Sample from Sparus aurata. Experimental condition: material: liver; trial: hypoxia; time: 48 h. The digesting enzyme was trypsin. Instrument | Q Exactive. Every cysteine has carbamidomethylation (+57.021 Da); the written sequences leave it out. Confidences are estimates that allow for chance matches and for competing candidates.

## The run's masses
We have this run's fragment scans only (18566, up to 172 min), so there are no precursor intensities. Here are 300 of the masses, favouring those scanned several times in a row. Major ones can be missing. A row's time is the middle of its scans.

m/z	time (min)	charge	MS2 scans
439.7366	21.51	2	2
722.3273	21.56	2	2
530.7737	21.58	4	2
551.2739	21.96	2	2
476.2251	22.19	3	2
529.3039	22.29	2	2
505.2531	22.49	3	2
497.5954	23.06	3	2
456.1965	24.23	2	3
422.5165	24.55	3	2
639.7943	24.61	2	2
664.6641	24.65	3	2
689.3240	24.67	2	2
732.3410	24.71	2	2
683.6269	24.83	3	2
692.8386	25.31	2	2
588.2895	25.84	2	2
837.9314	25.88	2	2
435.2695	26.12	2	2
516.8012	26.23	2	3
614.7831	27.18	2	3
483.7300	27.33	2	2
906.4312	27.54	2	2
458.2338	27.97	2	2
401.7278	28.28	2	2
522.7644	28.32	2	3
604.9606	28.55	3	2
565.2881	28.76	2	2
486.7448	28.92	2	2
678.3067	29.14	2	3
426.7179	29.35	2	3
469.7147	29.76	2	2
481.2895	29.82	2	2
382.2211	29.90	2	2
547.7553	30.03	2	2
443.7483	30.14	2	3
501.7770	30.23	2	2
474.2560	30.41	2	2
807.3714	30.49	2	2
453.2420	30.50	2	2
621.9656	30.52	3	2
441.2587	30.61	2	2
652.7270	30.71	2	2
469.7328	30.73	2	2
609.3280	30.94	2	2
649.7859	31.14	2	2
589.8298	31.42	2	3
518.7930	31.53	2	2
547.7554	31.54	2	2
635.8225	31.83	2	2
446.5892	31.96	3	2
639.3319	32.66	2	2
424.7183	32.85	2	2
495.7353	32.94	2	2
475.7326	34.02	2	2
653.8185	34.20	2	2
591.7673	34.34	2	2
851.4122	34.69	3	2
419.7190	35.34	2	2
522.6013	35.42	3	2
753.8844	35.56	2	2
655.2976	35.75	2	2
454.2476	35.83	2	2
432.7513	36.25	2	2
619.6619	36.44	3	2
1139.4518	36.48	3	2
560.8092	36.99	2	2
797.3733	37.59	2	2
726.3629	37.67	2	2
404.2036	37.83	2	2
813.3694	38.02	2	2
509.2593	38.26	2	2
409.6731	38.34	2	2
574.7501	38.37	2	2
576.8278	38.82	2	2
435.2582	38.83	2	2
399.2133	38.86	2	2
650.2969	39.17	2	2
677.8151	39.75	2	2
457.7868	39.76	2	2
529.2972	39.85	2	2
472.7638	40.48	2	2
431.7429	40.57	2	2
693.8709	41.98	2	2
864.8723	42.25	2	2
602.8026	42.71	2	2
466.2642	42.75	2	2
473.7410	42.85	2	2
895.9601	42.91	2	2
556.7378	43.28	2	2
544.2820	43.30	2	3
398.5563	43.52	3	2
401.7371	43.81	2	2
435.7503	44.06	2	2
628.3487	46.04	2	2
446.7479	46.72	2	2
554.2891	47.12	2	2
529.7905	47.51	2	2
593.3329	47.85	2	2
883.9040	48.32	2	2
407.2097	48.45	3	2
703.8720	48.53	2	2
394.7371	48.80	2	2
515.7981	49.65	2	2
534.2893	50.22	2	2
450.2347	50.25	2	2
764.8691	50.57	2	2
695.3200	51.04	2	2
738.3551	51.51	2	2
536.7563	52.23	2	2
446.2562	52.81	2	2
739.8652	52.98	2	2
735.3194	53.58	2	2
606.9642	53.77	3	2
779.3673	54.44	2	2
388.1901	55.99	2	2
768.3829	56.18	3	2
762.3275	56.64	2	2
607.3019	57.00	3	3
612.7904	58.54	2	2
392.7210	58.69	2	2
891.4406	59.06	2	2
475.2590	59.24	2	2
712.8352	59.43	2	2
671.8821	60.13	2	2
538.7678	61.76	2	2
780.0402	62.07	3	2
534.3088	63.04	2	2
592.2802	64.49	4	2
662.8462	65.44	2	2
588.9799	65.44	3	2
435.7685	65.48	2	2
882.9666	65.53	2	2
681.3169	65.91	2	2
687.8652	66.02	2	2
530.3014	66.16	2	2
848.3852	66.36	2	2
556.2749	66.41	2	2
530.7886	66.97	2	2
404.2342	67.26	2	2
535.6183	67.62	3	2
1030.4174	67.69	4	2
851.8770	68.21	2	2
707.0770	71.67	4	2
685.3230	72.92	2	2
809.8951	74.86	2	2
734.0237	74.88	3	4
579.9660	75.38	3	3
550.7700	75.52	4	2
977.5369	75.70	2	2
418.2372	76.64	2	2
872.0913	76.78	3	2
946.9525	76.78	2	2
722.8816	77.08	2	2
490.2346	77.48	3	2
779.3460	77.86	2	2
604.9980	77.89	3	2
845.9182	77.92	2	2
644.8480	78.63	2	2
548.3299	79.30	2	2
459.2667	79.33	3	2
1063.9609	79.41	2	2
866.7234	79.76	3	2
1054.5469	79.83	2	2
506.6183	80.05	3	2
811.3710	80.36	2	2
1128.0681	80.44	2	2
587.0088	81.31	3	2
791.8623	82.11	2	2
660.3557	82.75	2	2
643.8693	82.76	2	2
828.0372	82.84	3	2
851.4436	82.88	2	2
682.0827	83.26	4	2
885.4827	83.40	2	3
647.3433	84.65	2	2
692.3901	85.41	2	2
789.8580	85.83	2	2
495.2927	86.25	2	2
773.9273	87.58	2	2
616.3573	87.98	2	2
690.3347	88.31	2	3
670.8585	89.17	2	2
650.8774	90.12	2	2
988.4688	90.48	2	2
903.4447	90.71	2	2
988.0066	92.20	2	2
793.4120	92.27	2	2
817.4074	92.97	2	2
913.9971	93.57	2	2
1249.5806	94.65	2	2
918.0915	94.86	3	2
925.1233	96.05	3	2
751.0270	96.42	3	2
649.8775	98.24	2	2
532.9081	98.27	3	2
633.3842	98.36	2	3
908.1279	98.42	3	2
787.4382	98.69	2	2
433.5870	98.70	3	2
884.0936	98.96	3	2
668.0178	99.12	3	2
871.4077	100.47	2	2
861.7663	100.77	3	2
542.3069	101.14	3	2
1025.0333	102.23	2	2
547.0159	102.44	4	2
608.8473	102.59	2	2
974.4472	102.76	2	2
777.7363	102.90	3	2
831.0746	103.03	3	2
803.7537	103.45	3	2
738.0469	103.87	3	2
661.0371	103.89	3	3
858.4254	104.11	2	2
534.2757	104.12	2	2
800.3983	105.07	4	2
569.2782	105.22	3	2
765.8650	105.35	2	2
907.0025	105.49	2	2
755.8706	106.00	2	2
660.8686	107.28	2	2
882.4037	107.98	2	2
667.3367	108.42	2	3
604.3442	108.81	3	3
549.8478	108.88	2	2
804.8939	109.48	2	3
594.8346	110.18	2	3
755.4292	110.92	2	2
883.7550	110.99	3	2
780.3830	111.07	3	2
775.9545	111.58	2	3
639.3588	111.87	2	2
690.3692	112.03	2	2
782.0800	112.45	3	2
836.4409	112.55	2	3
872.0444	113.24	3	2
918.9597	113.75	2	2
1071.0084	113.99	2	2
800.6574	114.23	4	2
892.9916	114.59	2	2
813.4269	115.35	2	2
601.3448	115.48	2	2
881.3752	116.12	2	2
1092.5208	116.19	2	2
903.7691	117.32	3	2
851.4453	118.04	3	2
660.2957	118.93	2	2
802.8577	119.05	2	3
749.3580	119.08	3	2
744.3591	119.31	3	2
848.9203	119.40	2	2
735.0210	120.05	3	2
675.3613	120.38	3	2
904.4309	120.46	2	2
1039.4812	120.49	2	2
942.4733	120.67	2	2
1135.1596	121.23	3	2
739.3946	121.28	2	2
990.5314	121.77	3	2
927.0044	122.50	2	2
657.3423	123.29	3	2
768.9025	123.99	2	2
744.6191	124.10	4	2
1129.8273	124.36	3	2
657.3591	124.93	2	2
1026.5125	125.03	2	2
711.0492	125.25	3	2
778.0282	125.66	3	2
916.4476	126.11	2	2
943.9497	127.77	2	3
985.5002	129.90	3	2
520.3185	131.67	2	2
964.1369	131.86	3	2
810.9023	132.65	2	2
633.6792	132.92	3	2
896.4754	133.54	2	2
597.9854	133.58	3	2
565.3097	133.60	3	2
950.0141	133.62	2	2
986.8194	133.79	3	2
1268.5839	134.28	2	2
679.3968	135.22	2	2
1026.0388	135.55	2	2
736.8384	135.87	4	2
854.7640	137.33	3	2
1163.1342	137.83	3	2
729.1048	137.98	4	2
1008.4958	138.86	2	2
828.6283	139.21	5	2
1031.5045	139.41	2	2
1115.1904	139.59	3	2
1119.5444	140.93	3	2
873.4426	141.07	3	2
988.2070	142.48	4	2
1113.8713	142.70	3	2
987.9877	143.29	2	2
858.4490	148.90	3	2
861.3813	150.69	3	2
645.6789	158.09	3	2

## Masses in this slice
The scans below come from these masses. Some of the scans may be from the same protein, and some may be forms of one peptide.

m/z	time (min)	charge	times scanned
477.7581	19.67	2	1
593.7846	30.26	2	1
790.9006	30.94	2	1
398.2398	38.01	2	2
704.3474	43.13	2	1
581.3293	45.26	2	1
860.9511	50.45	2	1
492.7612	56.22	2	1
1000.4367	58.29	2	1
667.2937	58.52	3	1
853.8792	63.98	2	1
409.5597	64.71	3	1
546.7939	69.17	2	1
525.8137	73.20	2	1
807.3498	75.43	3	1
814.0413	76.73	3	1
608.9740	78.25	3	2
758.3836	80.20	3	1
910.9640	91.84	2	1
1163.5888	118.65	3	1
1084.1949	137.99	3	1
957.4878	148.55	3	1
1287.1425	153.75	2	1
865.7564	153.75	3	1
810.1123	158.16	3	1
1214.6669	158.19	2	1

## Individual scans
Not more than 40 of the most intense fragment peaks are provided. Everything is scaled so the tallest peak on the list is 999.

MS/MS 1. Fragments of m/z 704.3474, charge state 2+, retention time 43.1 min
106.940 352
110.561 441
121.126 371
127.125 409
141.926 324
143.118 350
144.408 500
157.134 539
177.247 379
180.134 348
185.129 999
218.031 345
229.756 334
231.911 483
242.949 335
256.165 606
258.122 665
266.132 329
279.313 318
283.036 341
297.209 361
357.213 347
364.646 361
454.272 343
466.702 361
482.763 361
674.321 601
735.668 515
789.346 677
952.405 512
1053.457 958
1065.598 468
Assigned peaks: {"674.321": "y_6", "789.346": "y_7", "952.405": "y_8", "1053.457": "y_9", "185.129": "b_2", "256.165": "b_3", "157.134": "a_2"}
Candidates, best first:
- LAAVTYN[+0.9840]GVDNNR (99%)
Protein: Septin (SEPTIN7, A0A671WQF6)

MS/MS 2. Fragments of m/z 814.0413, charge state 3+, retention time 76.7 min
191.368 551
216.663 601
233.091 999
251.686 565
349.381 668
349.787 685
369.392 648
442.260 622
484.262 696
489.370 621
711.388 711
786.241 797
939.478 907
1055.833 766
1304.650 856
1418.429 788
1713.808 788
Assigned peaks: {"484.262": "y_4", "711.388": "y_6", "939.478": "y_8", "1304.650": "y_11"}
Candidates, best first:
- YNSMSDSTHLFAFNNVQHATR (60%)
Protein: Cystatin kininogen-type domain-containing protein (kng1, A0A671TP38), if the peptide is right

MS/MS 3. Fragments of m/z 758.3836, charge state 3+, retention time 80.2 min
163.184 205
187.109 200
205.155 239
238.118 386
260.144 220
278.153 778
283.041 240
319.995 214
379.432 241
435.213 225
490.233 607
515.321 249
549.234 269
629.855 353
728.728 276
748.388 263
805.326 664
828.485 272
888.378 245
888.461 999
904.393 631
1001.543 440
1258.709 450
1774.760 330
Assigned peaks: {"278.153": "y_2", "490.233": "y_4", "888.461": "y_8", "1001.543": "y_9", "805.326": "b_7", "904.393": "b_8", "260.144": "y_2-H2O"}
Candidates, best first:
- GYEHGNFVGPTIIGNVKPDMK (90%)
Protein: Methylmalonate-semialdehyde/malonate-semialdehyde dehydrogenase [acylating], mitochondrial (ALDH6A1, A0A671UE45)

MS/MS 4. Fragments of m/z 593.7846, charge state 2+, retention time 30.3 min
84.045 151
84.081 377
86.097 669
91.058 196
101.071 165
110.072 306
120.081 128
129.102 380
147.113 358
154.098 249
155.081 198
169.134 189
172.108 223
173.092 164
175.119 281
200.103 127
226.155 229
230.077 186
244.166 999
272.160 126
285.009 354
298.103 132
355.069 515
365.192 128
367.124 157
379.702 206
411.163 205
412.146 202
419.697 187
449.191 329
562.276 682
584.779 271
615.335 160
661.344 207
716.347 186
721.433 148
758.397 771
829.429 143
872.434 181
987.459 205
Assigned peaks: {"175.119": "y_1", "449.191": "y_3", "562.276": "y_4", "661.344": "y_5", "758.397": "y_6", "379.702": "y_6^2", "872.434": "y_7", "987.459": "y_8", "200.103": "b_2", "298.103": "b_3-NH3", "411.163": "b_4-H2O", "412.146": "b_4-NH3", "101.071": "a_1", "172.108": "a_2", "584.779": "precursor-H2O^2", "230.077": "internal-DN", "84.045": "Imm-Q-NH3", "86.097": "Imm-L/I"}
Candidates, best first:
- QADNPVLNCR (99%)
Protein: Mitochondrial amidoxime reducing component 1 (marc1, A0A671WUN7)

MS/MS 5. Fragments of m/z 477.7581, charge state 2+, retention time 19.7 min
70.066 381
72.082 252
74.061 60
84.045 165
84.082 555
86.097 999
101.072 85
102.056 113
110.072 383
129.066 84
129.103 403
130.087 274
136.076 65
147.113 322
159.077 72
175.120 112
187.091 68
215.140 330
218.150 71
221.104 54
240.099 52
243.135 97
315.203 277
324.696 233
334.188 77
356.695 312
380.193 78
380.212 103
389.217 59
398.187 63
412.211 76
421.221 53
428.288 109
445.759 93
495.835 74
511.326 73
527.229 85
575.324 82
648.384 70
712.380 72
Assigned peaks: {"147.113": "y_1", "218.150": "y_2", "315.203": "y_3", "428.288": "y_4", "575.324": "y_5", "712.380": "y_6", "356.695": "y_6^2", "421.221": "y_7^2", "243.135": "b_2", "380.193": "b_3", "527.229": "b_4", "129.103": "y_1-H2O", "130.087": "y_1-NH3", "511.326": "y_5-CH4SO", "648.384": "y_6-CH4SO", "324.696": "y_6-CH4SO^2", "389.217": "y_7-CH4SO^2", "412.211": "y_7-H2O^2", "215.140": "a_2", "445.759": "precursor-CH4SO^2", "398.187": "internal-HM[+15.9949]L", "70.066": "Imm-P", "84.045": "Imm-E-H2O", "84.082": "Imm-K-NH3", "86.097": "Imm-L/I", "102.056": "Imm-E", "110.072": "Imm-H"}
Candidates, best first:
- IEHM[+15.9949]LPAK (99%)
Protein: Mitochondrial pyruvate carrier (MPC2, A0A671V4Z2)

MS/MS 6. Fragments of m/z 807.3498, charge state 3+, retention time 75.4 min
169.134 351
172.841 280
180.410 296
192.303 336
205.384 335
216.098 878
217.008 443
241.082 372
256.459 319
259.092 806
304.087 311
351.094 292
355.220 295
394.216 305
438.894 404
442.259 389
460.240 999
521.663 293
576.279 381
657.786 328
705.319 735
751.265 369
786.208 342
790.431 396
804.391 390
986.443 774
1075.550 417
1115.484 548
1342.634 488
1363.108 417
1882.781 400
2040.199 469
Assigned peaks: {"576.279": "y_5", "705.319": "y_6", "804.391": "y_7", "986.443": "b_8", "1115.484": "b_9"}
Candidates, best first:
- ERLEEEAEEEGGEEVEGGWEK (90%)
Protein: Eukaryotic translation initiation factor 3 subunit C (EIF3C, A0A671YKL5)

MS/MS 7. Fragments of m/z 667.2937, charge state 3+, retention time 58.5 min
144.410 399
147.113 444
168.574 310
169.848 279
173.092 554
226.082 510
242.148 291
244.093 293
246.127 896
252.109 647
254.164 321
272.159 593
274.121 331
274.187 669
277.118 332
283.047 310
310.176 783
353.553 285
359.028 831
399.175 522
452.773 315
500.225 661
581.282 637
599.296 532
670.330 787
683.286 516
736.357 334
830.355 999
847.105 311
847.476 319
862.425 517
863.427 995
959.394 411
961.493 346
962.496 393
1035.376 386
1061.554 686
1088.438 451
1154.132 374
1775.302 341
Assigned peaks: {"147.113": "y_1", "310.176": "y_2", "683.286": "y_5", "830.355": "y_6", "959.394": "y_7", "1088.438": "y_8", "252.109": "b_2", "399.175": "b_3", "500.225": "b_4", "599.296": "b_5", "670.330": "b_6", "581.282": "b_5-H2O", "272.159": "internal-TVA"}
Candidates, best first:
- NHFTVAQNEEFEEDYK (99%)
Protein: Sulfotransferase (LOC115584909, A0A671VKQ3)

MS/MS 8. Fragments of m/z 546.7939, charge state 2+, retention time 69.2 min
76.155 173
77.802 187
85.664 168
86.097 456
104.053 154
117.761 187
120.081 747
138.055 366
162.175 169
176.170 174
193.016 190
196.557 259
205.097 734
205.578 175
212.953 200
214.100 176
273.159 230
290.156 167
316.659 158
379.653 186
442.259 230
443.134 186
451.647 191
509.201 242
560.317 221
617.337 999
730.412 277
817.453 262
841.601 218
Assigned peaks: {"560.317": "y_6", "617.337": "y_7", "730.412": "y_8", "817.453": "y_9", "205.097": "b_2", "86.097": "Imm-L/I", "120.081": "Imm-F"}
Candidates, best first:
- FGASLGALSGGR (90%)
Protein: Acyl-coenzyme A oxidase (ACOX3, A0A671WKM5)

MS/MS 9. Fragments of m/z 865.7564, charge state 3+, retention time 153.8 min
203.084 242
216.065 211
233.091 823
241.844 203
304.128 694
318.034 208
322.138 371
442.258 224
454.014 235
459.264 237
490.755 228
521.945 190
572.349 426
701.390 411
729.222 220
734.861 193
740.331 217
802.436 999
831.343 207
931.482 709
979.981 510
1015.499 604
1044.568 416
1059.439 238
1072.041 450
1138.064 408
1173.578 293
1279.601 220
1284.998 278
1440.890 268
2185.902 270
Assigned peaks: -
Candidates, best first: not identified

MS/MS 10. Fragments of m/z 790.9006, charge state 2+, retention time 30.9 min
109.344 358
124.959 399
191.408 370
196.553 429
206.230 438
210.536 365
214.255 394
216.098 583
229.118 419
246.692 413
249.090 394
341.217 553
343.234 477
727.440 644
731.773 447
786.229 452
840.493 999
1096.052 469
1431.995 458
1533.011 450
Assigned peaks: {"343.234": "y_3", "840.493": "y_8", "229.118": "b_2"}
Candidates, best first:
- VEM[+15.9949]TYTPTNGKPVK (60%)
Protein: Isocitrate dehydrogenase [NADP] (IDH1, A0A671YFF8), if the peptide is right

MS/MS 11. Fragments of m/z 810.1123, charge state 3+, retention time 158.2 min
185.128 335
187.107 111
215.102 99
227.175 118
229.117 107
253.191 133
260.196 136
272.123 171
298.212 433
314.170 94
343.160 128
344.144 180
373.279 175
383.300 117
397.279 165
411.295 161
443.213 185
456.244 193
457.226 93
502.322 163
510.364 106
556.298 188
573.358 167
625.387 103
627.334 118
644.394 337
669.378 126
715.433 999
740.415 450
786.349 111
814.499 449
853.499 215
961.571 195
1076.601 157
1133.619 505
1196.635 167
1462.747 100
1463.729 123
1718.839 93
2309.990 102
Assigned peaks: {"260.196": "y_2", "373.279": "y_3", "502.322": "y_4", "573.358": "y_5", "644.394": "y_6", "715.433": "y_7", "814.499": "y_8", "961.571": "y_9", "1076.601": "y_10", "1133.619": "y_11", "1462.747": "y_14", "185.128": "b_2", "298.212": "b_3", "411.295": "b_4", "510.364": "b_5", "625.387": "b_6", "740.415": "b_7", "853.499": "b_8", "1196.635": "b_11", "383.300": "a_4", "187.107": "internal-VD-CO", "215.102": "internal-VD", "227.175": "internal-II", "229.117": "internal-DI", "272.123": "internal-DVG", "314.170": "internal-AEI", "343.160": "internal-AAAE", "344.144": "internal-DDI", "397.279": "internal-AIIV", "443.213": "internal-IVDD", "457.226": "internal-DDII"}
Candidates, best first:
- IAIIVDDIIDDVGDFVAAAEILK (99%)
Protein: Phosphoribosyl pyrophosphate synthetase associated protein 1 (PRPSAP1, A0A671YLQ3)

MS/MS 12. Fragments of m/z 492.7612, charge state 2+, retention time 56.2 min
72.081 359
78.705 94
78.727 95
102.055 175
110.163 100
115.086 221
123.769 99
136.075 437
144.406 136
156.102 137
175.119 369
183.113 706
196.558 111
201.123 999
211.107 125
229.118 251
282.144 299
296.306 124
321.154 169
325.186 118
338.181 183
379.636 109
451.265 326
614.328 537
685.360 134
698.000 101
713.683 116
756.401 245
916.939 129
Assigned peaks: {"175.119": "y_1", "338.181": "y_2", "451.265": "y_3", "614.328": "y_4", "685.360": "y_5", "756.401": "y_6", "229.118": "b_2", "321.154": "y_2-NH3", "211.107": "b_2-H2O", "282.144": "b_3-H2O", "102.055": "a_1", "201.123": "a_2", "72.081": "Imm-V", "136.075": "Imm-Y"}
Candidates, best first:
- EVAAYLYR (99%)
Protein: Alanine--glyoxylate aminotransferase (AGXT, A0A671UVS9)

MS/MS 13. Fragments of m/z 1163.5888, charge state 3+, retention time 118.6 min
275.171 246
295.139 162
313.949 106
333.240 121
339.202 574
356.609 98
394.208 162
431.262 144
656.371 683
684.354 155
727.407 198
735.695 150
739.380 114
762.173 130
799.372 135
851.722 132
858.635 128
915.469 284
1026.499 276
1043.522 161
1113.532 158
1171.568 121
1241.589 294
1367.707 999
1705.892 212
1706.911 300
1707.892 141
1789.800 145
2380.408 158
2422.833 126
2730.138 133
Assigned peaks: {"275.171": "y_3", "431.262": "y_5", "656.371": "y_7", "727.407": "y_8", "915.469": "y_10", "1043.522": "y_11", "1367.707": "y_14", "684.354": "y_14^2", "1705.892": "y_17", "799.372": "b_7", "1113.532": "b_11", "1241.589": "b_12", "1026.499": "y_11-NH3", "295.139": "b_3-H2O", "339.202": "internal-QPL"}
Candidates, best first:
- SQPLQNMGGSLQPQSVMPLQPVQQGMAPQGVGAK (90%)
Protein: Clathrin interactor 1a (clint1a, A0A671Z374)

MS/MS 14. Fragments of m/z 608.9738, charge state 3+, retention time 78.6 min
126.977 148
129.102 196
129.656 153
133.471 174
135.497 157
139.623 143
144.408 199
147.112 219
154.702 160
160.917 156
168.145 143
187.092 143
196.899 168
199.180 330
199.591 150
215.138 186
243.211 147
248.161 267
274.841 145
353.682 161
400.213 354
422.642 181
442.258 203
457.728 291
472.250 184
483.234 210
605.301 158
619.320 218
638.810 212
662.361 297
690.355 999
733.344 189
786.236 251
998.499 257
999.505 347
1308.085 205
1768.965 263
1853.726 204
Assigned peaks: {"147.112": "y_1", "248.161": "y_2", "998.499": "y_9", "472.250": "b_4", "619.320": "b_5", "690.355": "b_6", "457.728": "b_8^2", "638.810": "b_11^2", "129.102": "y_1-H2O", "662.361": "a_6"}
Candidates, best first:
- SIRDFAHSSFQMGLTK (99%)
Protein: Isocitrate dehydrogenase [NADP] (IDH1, A0A671YFF8)

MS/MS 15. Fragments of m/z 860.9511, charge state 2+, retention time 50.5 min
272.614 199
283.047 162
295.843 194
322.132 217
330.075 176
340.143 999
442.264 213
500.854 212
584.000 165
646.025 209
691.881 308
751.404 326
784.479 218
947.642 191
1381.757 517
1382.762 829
Assigned peaks: {"784.479": "y_6", "1381.757": "y_12", "340.143": "b_3", "751.404": "y_13-NH3^2", "322.132": "b_3-H2O", "1382.762": "y_12 13C"}
Candidates, best first:
- MAHPATVNDWVRPVK (60%)
Protein: trypsin (LOC115566650, A0A671WIX1), if the peptide is right

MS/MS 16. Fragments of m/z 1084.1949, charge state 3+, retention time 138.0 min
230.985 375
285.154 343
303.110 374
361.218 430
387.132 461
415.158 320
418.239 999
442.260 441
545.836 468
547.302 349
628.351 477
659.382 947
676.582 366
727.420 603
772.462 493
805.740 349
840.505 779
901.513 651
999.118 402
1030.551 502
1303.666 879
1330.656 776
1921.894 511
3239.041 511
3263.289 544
Assigned peaks: {"361.218": "y_3", "418.239": "y_4", "659.382": "y_6", "772.462": "y_7", "901.513": "y_8", "1030.551": "y_9", "1303.666": "y_11", "628.351": "b_5", "727.420": "b_6", "840.505": "b_7", "1330.656": "b_11"}
Candidates, best first:
- FRPNIVISDCQPFEEDSWEELQIGSVR (90%)
Protein: Mitochondrial amidoxime reducing component 1 (marc1, A0A671WUN7)

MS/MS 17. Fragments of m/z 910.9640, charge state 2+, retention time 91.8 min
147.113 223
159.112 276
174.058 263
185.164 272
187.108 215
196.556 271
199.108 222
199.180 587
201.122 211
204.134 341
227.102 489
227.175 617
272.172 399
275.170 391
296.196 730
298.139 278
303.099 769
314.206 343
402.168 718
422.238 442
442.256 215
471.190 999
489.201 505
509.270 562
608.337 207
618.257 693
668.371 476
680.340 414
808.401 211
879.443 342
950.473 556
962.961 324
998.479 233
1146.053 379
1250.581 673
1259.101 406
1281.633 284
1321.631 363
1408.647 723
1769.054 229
Assigned peaks: {"147.113": "y_1", "680.340": "y_6", "808.401": "y_7", "879.443": "y_8", "950.473": "y_9", "1250.581": "y_12", "1408.647": "y_14", "227.175": "b_2", "314.206": "b_3", "296.196": "b_3-H2O", "199.180": "a_2"}
Candidates, best first:
- ILSVSAN[+0.9840]GQAAQFTMGPK (95%)
Protein: Leukotriene A(4) hydrolase (LTA4H, A0A671UFN3)

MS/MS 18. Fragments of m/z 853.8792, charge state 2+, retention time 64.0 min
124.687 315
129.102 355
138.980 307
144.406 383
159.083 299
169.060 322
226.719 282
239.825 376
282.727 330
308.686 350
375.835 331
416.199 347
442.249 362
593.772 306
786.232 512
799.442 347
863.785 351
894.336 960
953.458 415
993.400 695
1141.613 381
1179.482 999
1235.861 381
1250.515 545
Assigned peaks: {"894.336": "y_8", "993.400": "y_9", "1179.482": "y_10", "1250.515": "y_11", "169.060": "b_2-NH3"}
Candidates, best first:
- GQGTIAWVNCGDSEGR (90%)
Protein: Protein disulfide-isomerase A5 (PDIA5, A0A671XHK1)

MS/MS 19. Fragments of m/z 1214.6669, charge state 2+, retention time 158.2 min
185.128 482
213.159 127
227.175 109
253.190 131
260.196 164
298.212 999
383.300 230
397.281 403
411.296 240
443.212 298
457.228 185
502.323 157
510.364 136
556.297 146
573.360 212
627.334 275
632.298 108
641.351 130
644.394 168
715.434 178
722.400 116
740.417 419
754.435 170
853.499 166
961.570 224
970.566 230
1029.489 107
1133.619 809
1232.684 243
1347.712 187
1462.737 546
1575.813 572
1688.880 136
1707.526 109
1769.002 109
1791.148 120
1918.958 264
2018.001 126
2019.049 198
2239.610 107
Same neutral mass as scan 11, at another charge and at about the same time. Shared peaks include scan 11's y_2, y_4, y_5, y_6, y_7, y_9, y_11 and y_14.
Assigned peaks: {"260.196": "y_2", "502.323": "y_4", "573.360": "y_5", "644.394": "y_6", "715.434": "y_7", "961.570": "y_9", "1133.619": "y_11", "1232.684": "y_12", "1347.712": "y_13", "1462.737": "y_14", "1575.813": "y_15", "1918.958": "y_18", "185.128": "b_2", "298.212": "b_3", "411.296": "b_4", "510.364": "b_5", "740.417": "b_7", "853.499": "b_8", "722.400": "b_7-H2O", "383.300": "a_4", "213.159": "internal-IV", "227.175": "internal-II", "397.281": "internal-AIIV", "443.212": "internal-IVDD", "457.228": "internal-DDII"}
Candidates, best first:
- IAIIVDDIIDDVGDFVAAAEILK (99%)
Protein: Phosphoribosyl pyrophosphate synthetase associated protein 1 (PRPSAP1, A0A671YLQ3)

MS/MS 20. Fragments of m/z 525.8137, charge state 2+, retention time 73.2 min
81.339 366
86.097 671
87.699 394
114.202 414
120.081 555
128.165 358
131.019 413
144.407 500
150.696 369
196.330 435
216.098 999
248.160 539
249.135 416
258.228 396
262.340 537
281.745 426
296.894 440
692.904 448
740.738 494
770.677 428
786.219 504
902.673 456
Assigned peaks: {"248.160": "y_2", "216.098": "b_2", "86.097": "Imm-L/I"}
Candidates, best first:
- TNVLVLYTK (90%)
Protein: Protein disulfide-isomerase A5 (PDIA5, A0A671XHK1)

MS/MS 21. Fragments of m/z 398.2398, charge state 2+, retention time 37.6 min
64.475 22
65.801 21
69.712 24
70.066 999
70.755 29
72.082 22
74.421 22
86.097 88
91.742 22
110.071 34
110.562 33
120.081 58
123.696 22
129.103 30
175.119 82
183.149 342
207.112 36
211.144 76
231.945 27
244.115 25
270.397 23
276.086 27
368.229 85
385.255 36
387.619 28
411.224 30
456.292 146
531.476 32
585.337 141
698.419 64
Assigned peaks: {"175.119": "y_1", "385.255": "y_3", "456.292": "y_4", "585.337": "y_5", "698.419": "y_6", "211.144": "b_2", "411.224": "b_4", "368.229": "y_3-NH3", "183.149": "a_2", "70.066": "Imm-P", "86.097": "Imm-L/I"}
Candidates, best first:
- PLEAPLR (98%)
Protein: Alanine--glyoxylate aminotransferase (AGXT, A0A671UVS9)

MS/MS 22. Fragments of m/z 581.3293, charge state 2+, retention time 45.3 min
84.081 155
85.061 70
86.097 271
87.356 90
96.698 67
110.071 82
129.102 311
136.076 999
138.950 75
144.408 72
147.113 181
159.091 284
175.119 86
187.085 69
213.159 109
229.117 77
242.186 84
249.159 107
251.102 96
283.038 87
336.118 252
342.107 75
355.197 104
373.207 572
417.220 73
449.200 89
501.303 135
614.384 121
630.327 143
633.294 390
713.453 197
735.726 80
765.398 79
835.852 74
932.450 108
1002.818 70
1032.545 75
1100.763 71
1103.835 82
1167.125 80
Assigned peaks: {"147.113": "y_1", "373.207": "y_3", "501.303": "y_4", "614.384": "y_5", "713.453": "y_6", "336.118": "b_3", "449.200": "b_4", "129.102": "y_1-H2O", "355.197": "y_3-H2O", "213.159": "internal-LV", "242.186": "internal-LK", "84.081": "Imm-K-NH3", "86.097": "Imm-L/I", "136.076": "Imm-Y"}
Candidates, best first:
- GDYLVLKPEK (99%)
Protein: L-2-hydroxyglutarate dehydrogenase, mitochondrial (L2HGDH, A0A671X3U8)

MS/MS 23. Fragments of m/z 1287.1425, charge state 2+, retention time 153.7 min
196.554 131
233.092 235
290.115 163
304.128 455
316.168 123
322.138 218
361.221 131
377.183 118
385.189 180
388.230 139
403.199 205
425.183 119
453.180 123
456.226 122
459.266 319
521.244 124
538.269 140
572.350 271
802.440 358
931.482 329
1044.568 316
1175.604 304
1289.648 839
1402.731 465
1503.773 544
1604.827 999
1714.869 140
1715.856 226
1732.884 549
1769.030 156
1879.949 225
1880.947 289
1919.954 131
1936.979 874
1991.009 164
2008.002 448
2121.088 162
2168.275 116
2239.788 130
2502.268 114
Assigned peaks: {"388.230": "y_3", "459.266": "y_4", "572.350": "y_5", "802.440": "y_7", "931.482": "y_8", "1044.568": "y_9", "1175.604": "y_10", "1289.648": "y_11", "1402.731": "y_12", "1503.773": "y_13", "1604.827": "y_14", "1732.884": "y_15", "1879.949": "y_16", "1936.979": "y_17", "2008.002": "y_18", "2121.088": "y_19", "322.138": "b_3", "453.180": "b_4", "1714.869": "y_15-H2O", "1715.856": "y_15-NH3", "1919.954": "y_17-NH3", "233.092": "b_2-H2O", "304.128": "b_3-H2O", "425.183": "a_4", "290.115": "internal-SAM", "316.168": "internal-AML", "377.183": "internal-FQT", "403.199": "internal-SAML", "1880.947": "y_16 13C"}
Candidates, best first:
- YSAMLAGFQTTINMLETELANVR (99%)
Protein: Keratin 15 (krt94, A0A671TYG4) (or a close relative)

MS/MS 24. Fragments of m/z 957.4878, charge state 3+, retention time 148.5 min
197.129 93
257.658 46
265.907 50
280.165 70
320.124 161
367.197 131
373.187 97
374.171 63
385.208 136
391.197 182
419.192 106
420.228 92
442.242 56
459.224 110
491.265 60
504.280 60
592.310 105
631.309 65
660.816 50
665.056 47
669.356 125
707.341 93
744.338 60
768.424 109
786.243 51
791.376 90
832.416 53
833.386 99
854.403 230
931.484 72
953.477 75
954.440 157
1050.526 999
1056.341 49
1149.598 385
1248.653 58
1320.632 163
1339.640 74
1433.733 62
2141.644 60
Assigned peaks: {"420.228": "y_4", "491.265": "y_5", "592.310": "y_6", "707.341": "y_7", "854.403": "y_8", "953.477": "y_9", "1050.526": "y_10", "1149.598": "y_11", "1248.653": "y_12", "1433.733": "y_14", "320.124": "b_3", "419.192": "b_4", "791.376": "b_8", "954.440": "b_9", "1320.632": "b_13-H2O", "391.197": "a_4", "197.129": "internal-VP", "385.208": "internal-DGVL", "459.224": "internal-PVFD", "631.309": "internal-PVFDTA"}
Candidates, best first:
- FDGVLGMAYPSISVANVVPVFDTAMAAK (99%)
Protein: Cathepsin D-like (napsa, A0A671WI31)

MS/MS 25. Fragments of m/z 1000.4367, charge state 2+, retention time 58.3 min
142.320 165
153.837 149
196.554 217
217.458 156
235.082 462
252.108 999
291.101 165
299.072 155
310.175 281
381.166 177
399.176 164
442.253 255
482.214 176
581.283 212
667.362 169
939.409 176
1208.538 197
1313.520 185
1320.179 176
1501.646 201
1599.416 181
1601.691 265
Same neutral mass as scan 7, in a different charge state and at about the same time. Shared peaks include that scan's b_2, b_3 and y_2.
Assigned peaks: {"310.175": "y_2", "1601.691": "y_13", "252.108": "b_2", "399.176": "b_3", "1313.520": "y_10-NH3", "235.082": "b_2-NH3", "381.166": "b_3-H2O", "482.214": "b_4-H2O", "581.283": "b_5-H2O"}
Candidates, best first:
- NHFTVAQNEEFEEDYK (60%)
Protein: Sulfotransferase (LOC115584909, A0A671VKQ3), if the peptide is right

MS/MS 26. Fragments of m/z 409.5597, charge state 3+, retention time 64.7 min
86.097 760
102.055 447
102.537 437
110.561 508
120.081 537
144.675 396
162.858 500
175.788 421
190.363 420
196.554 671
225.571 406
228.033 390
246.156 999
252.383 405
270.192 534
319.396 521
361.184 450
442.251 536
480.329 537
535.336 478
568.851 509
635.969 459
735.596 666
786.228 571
Assigned peaks: {"246.156": "y_2", "361.184": "y_3", "270.192": "b_2", "480.329": "b_4", "86.097": "Imm-L/I", "102.055": "Imm-E"}
Candidates, best first:
- RIPLAEWDAR (90%)
Protein: Mitochondrial-processing peptidase subunit beta (UQCRC1, A0A671VLZ9)

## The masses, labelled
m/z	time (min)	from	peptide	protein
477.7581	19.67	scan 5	IEHM[+15.9949]LPAK	MPC2
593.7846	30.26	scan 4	QADNPVLNCR	marc1
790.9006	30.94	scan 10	VEM[+15.9949]TYTPTNGKPVK (uncertain)	IDH1, if the peptide is right
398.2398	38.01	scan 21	PLEAPLR	AGXT
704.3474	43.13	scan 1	LAAVTYN[+0.9840]GVDNNR	SEPTIN7
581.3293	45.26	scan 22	GDYLVLKPEK	L2HGDH
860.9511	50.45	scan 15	MAHPATVNDWVRPVK (uncertain)	trypsin (A0A671WIX1), if the peptide is right
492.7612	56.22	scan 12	EVAAYLYR	AGXT
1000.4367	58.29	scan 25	NHFTVAQNEEFEEDYK (uncertain)	Sulfotransferase (A0A671VKQ3), if the peptide is right
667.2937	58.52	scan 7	NHFTVAQNEEFEEDYK	Sulfotransferase (A0A671VKQ3)
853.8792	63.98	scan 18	GQGTIAWVNCGDSEGR	PDIA5
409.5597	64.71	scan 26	RIPLAEWDAR	UQCRC1
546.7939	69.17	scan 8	FGASLGALSGGR	ACOX3
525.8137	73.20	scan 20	TNVLVLYTK	PDIA5
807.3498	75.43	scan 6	ERLEEEAEEEGGEEVEGGWEK	EIF3C
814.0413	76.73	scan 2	YNSMSDSTHLFAFNNVQHATR (uncertain)	kng1, if the peptide is right
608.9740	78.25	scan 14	SIRDFAHSSFQMGLTK	IDH1
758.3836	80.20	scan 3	GYEHGNFVGPTIIGNVKPDMK	ALDH6A1
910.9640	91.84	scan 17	ILSVSAN[+0.9840]GQAAQFTMGPK	LTA4H
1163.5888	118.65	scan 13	SQPLQNMGGSLQPQSVMPLQPVQQGMAPQGVGAK	clint1a
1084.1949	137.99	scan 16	FRPNIVISDCQPFEEDSWEELQIGSVR	marc1
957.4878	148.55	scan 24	FDGVLGMAYPSISVANVVPVFDTAMAAK	napsa
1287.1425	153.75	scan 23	YSAMLAGFQTTINMLETELANVR	krt94 (or a close relative)
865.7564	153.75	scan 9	unknown	-
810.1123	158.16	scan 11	IAIIVDDIIDDVGDFVAAAEILK	PRPSAP1
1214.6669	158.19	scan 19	IAIIVDDIIDDVGDFVAAAEILK	PRPSAP1

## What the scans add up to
- Scans 4 and 16: 2 peptides of Mitochondrial amidoxime reducing component 1 (marc1, A0A671WUN7). These scans cover residues 132-141 and 229-255 of its 329 residues.
- Scans 12 and 21: 2 peptides of Alanine--glyoxylate aminotransferase (AGXT, A0A671UVS9). These scans cover residues 113-119 and 390-397 of its 489 residues.
- Scans 18 and 20: 2 peptides of Protein disulfide-isomerase A5 (PDIA5, A0A671XHK1). These scans cover residues 80-88 and 109-124 of its 553 residues.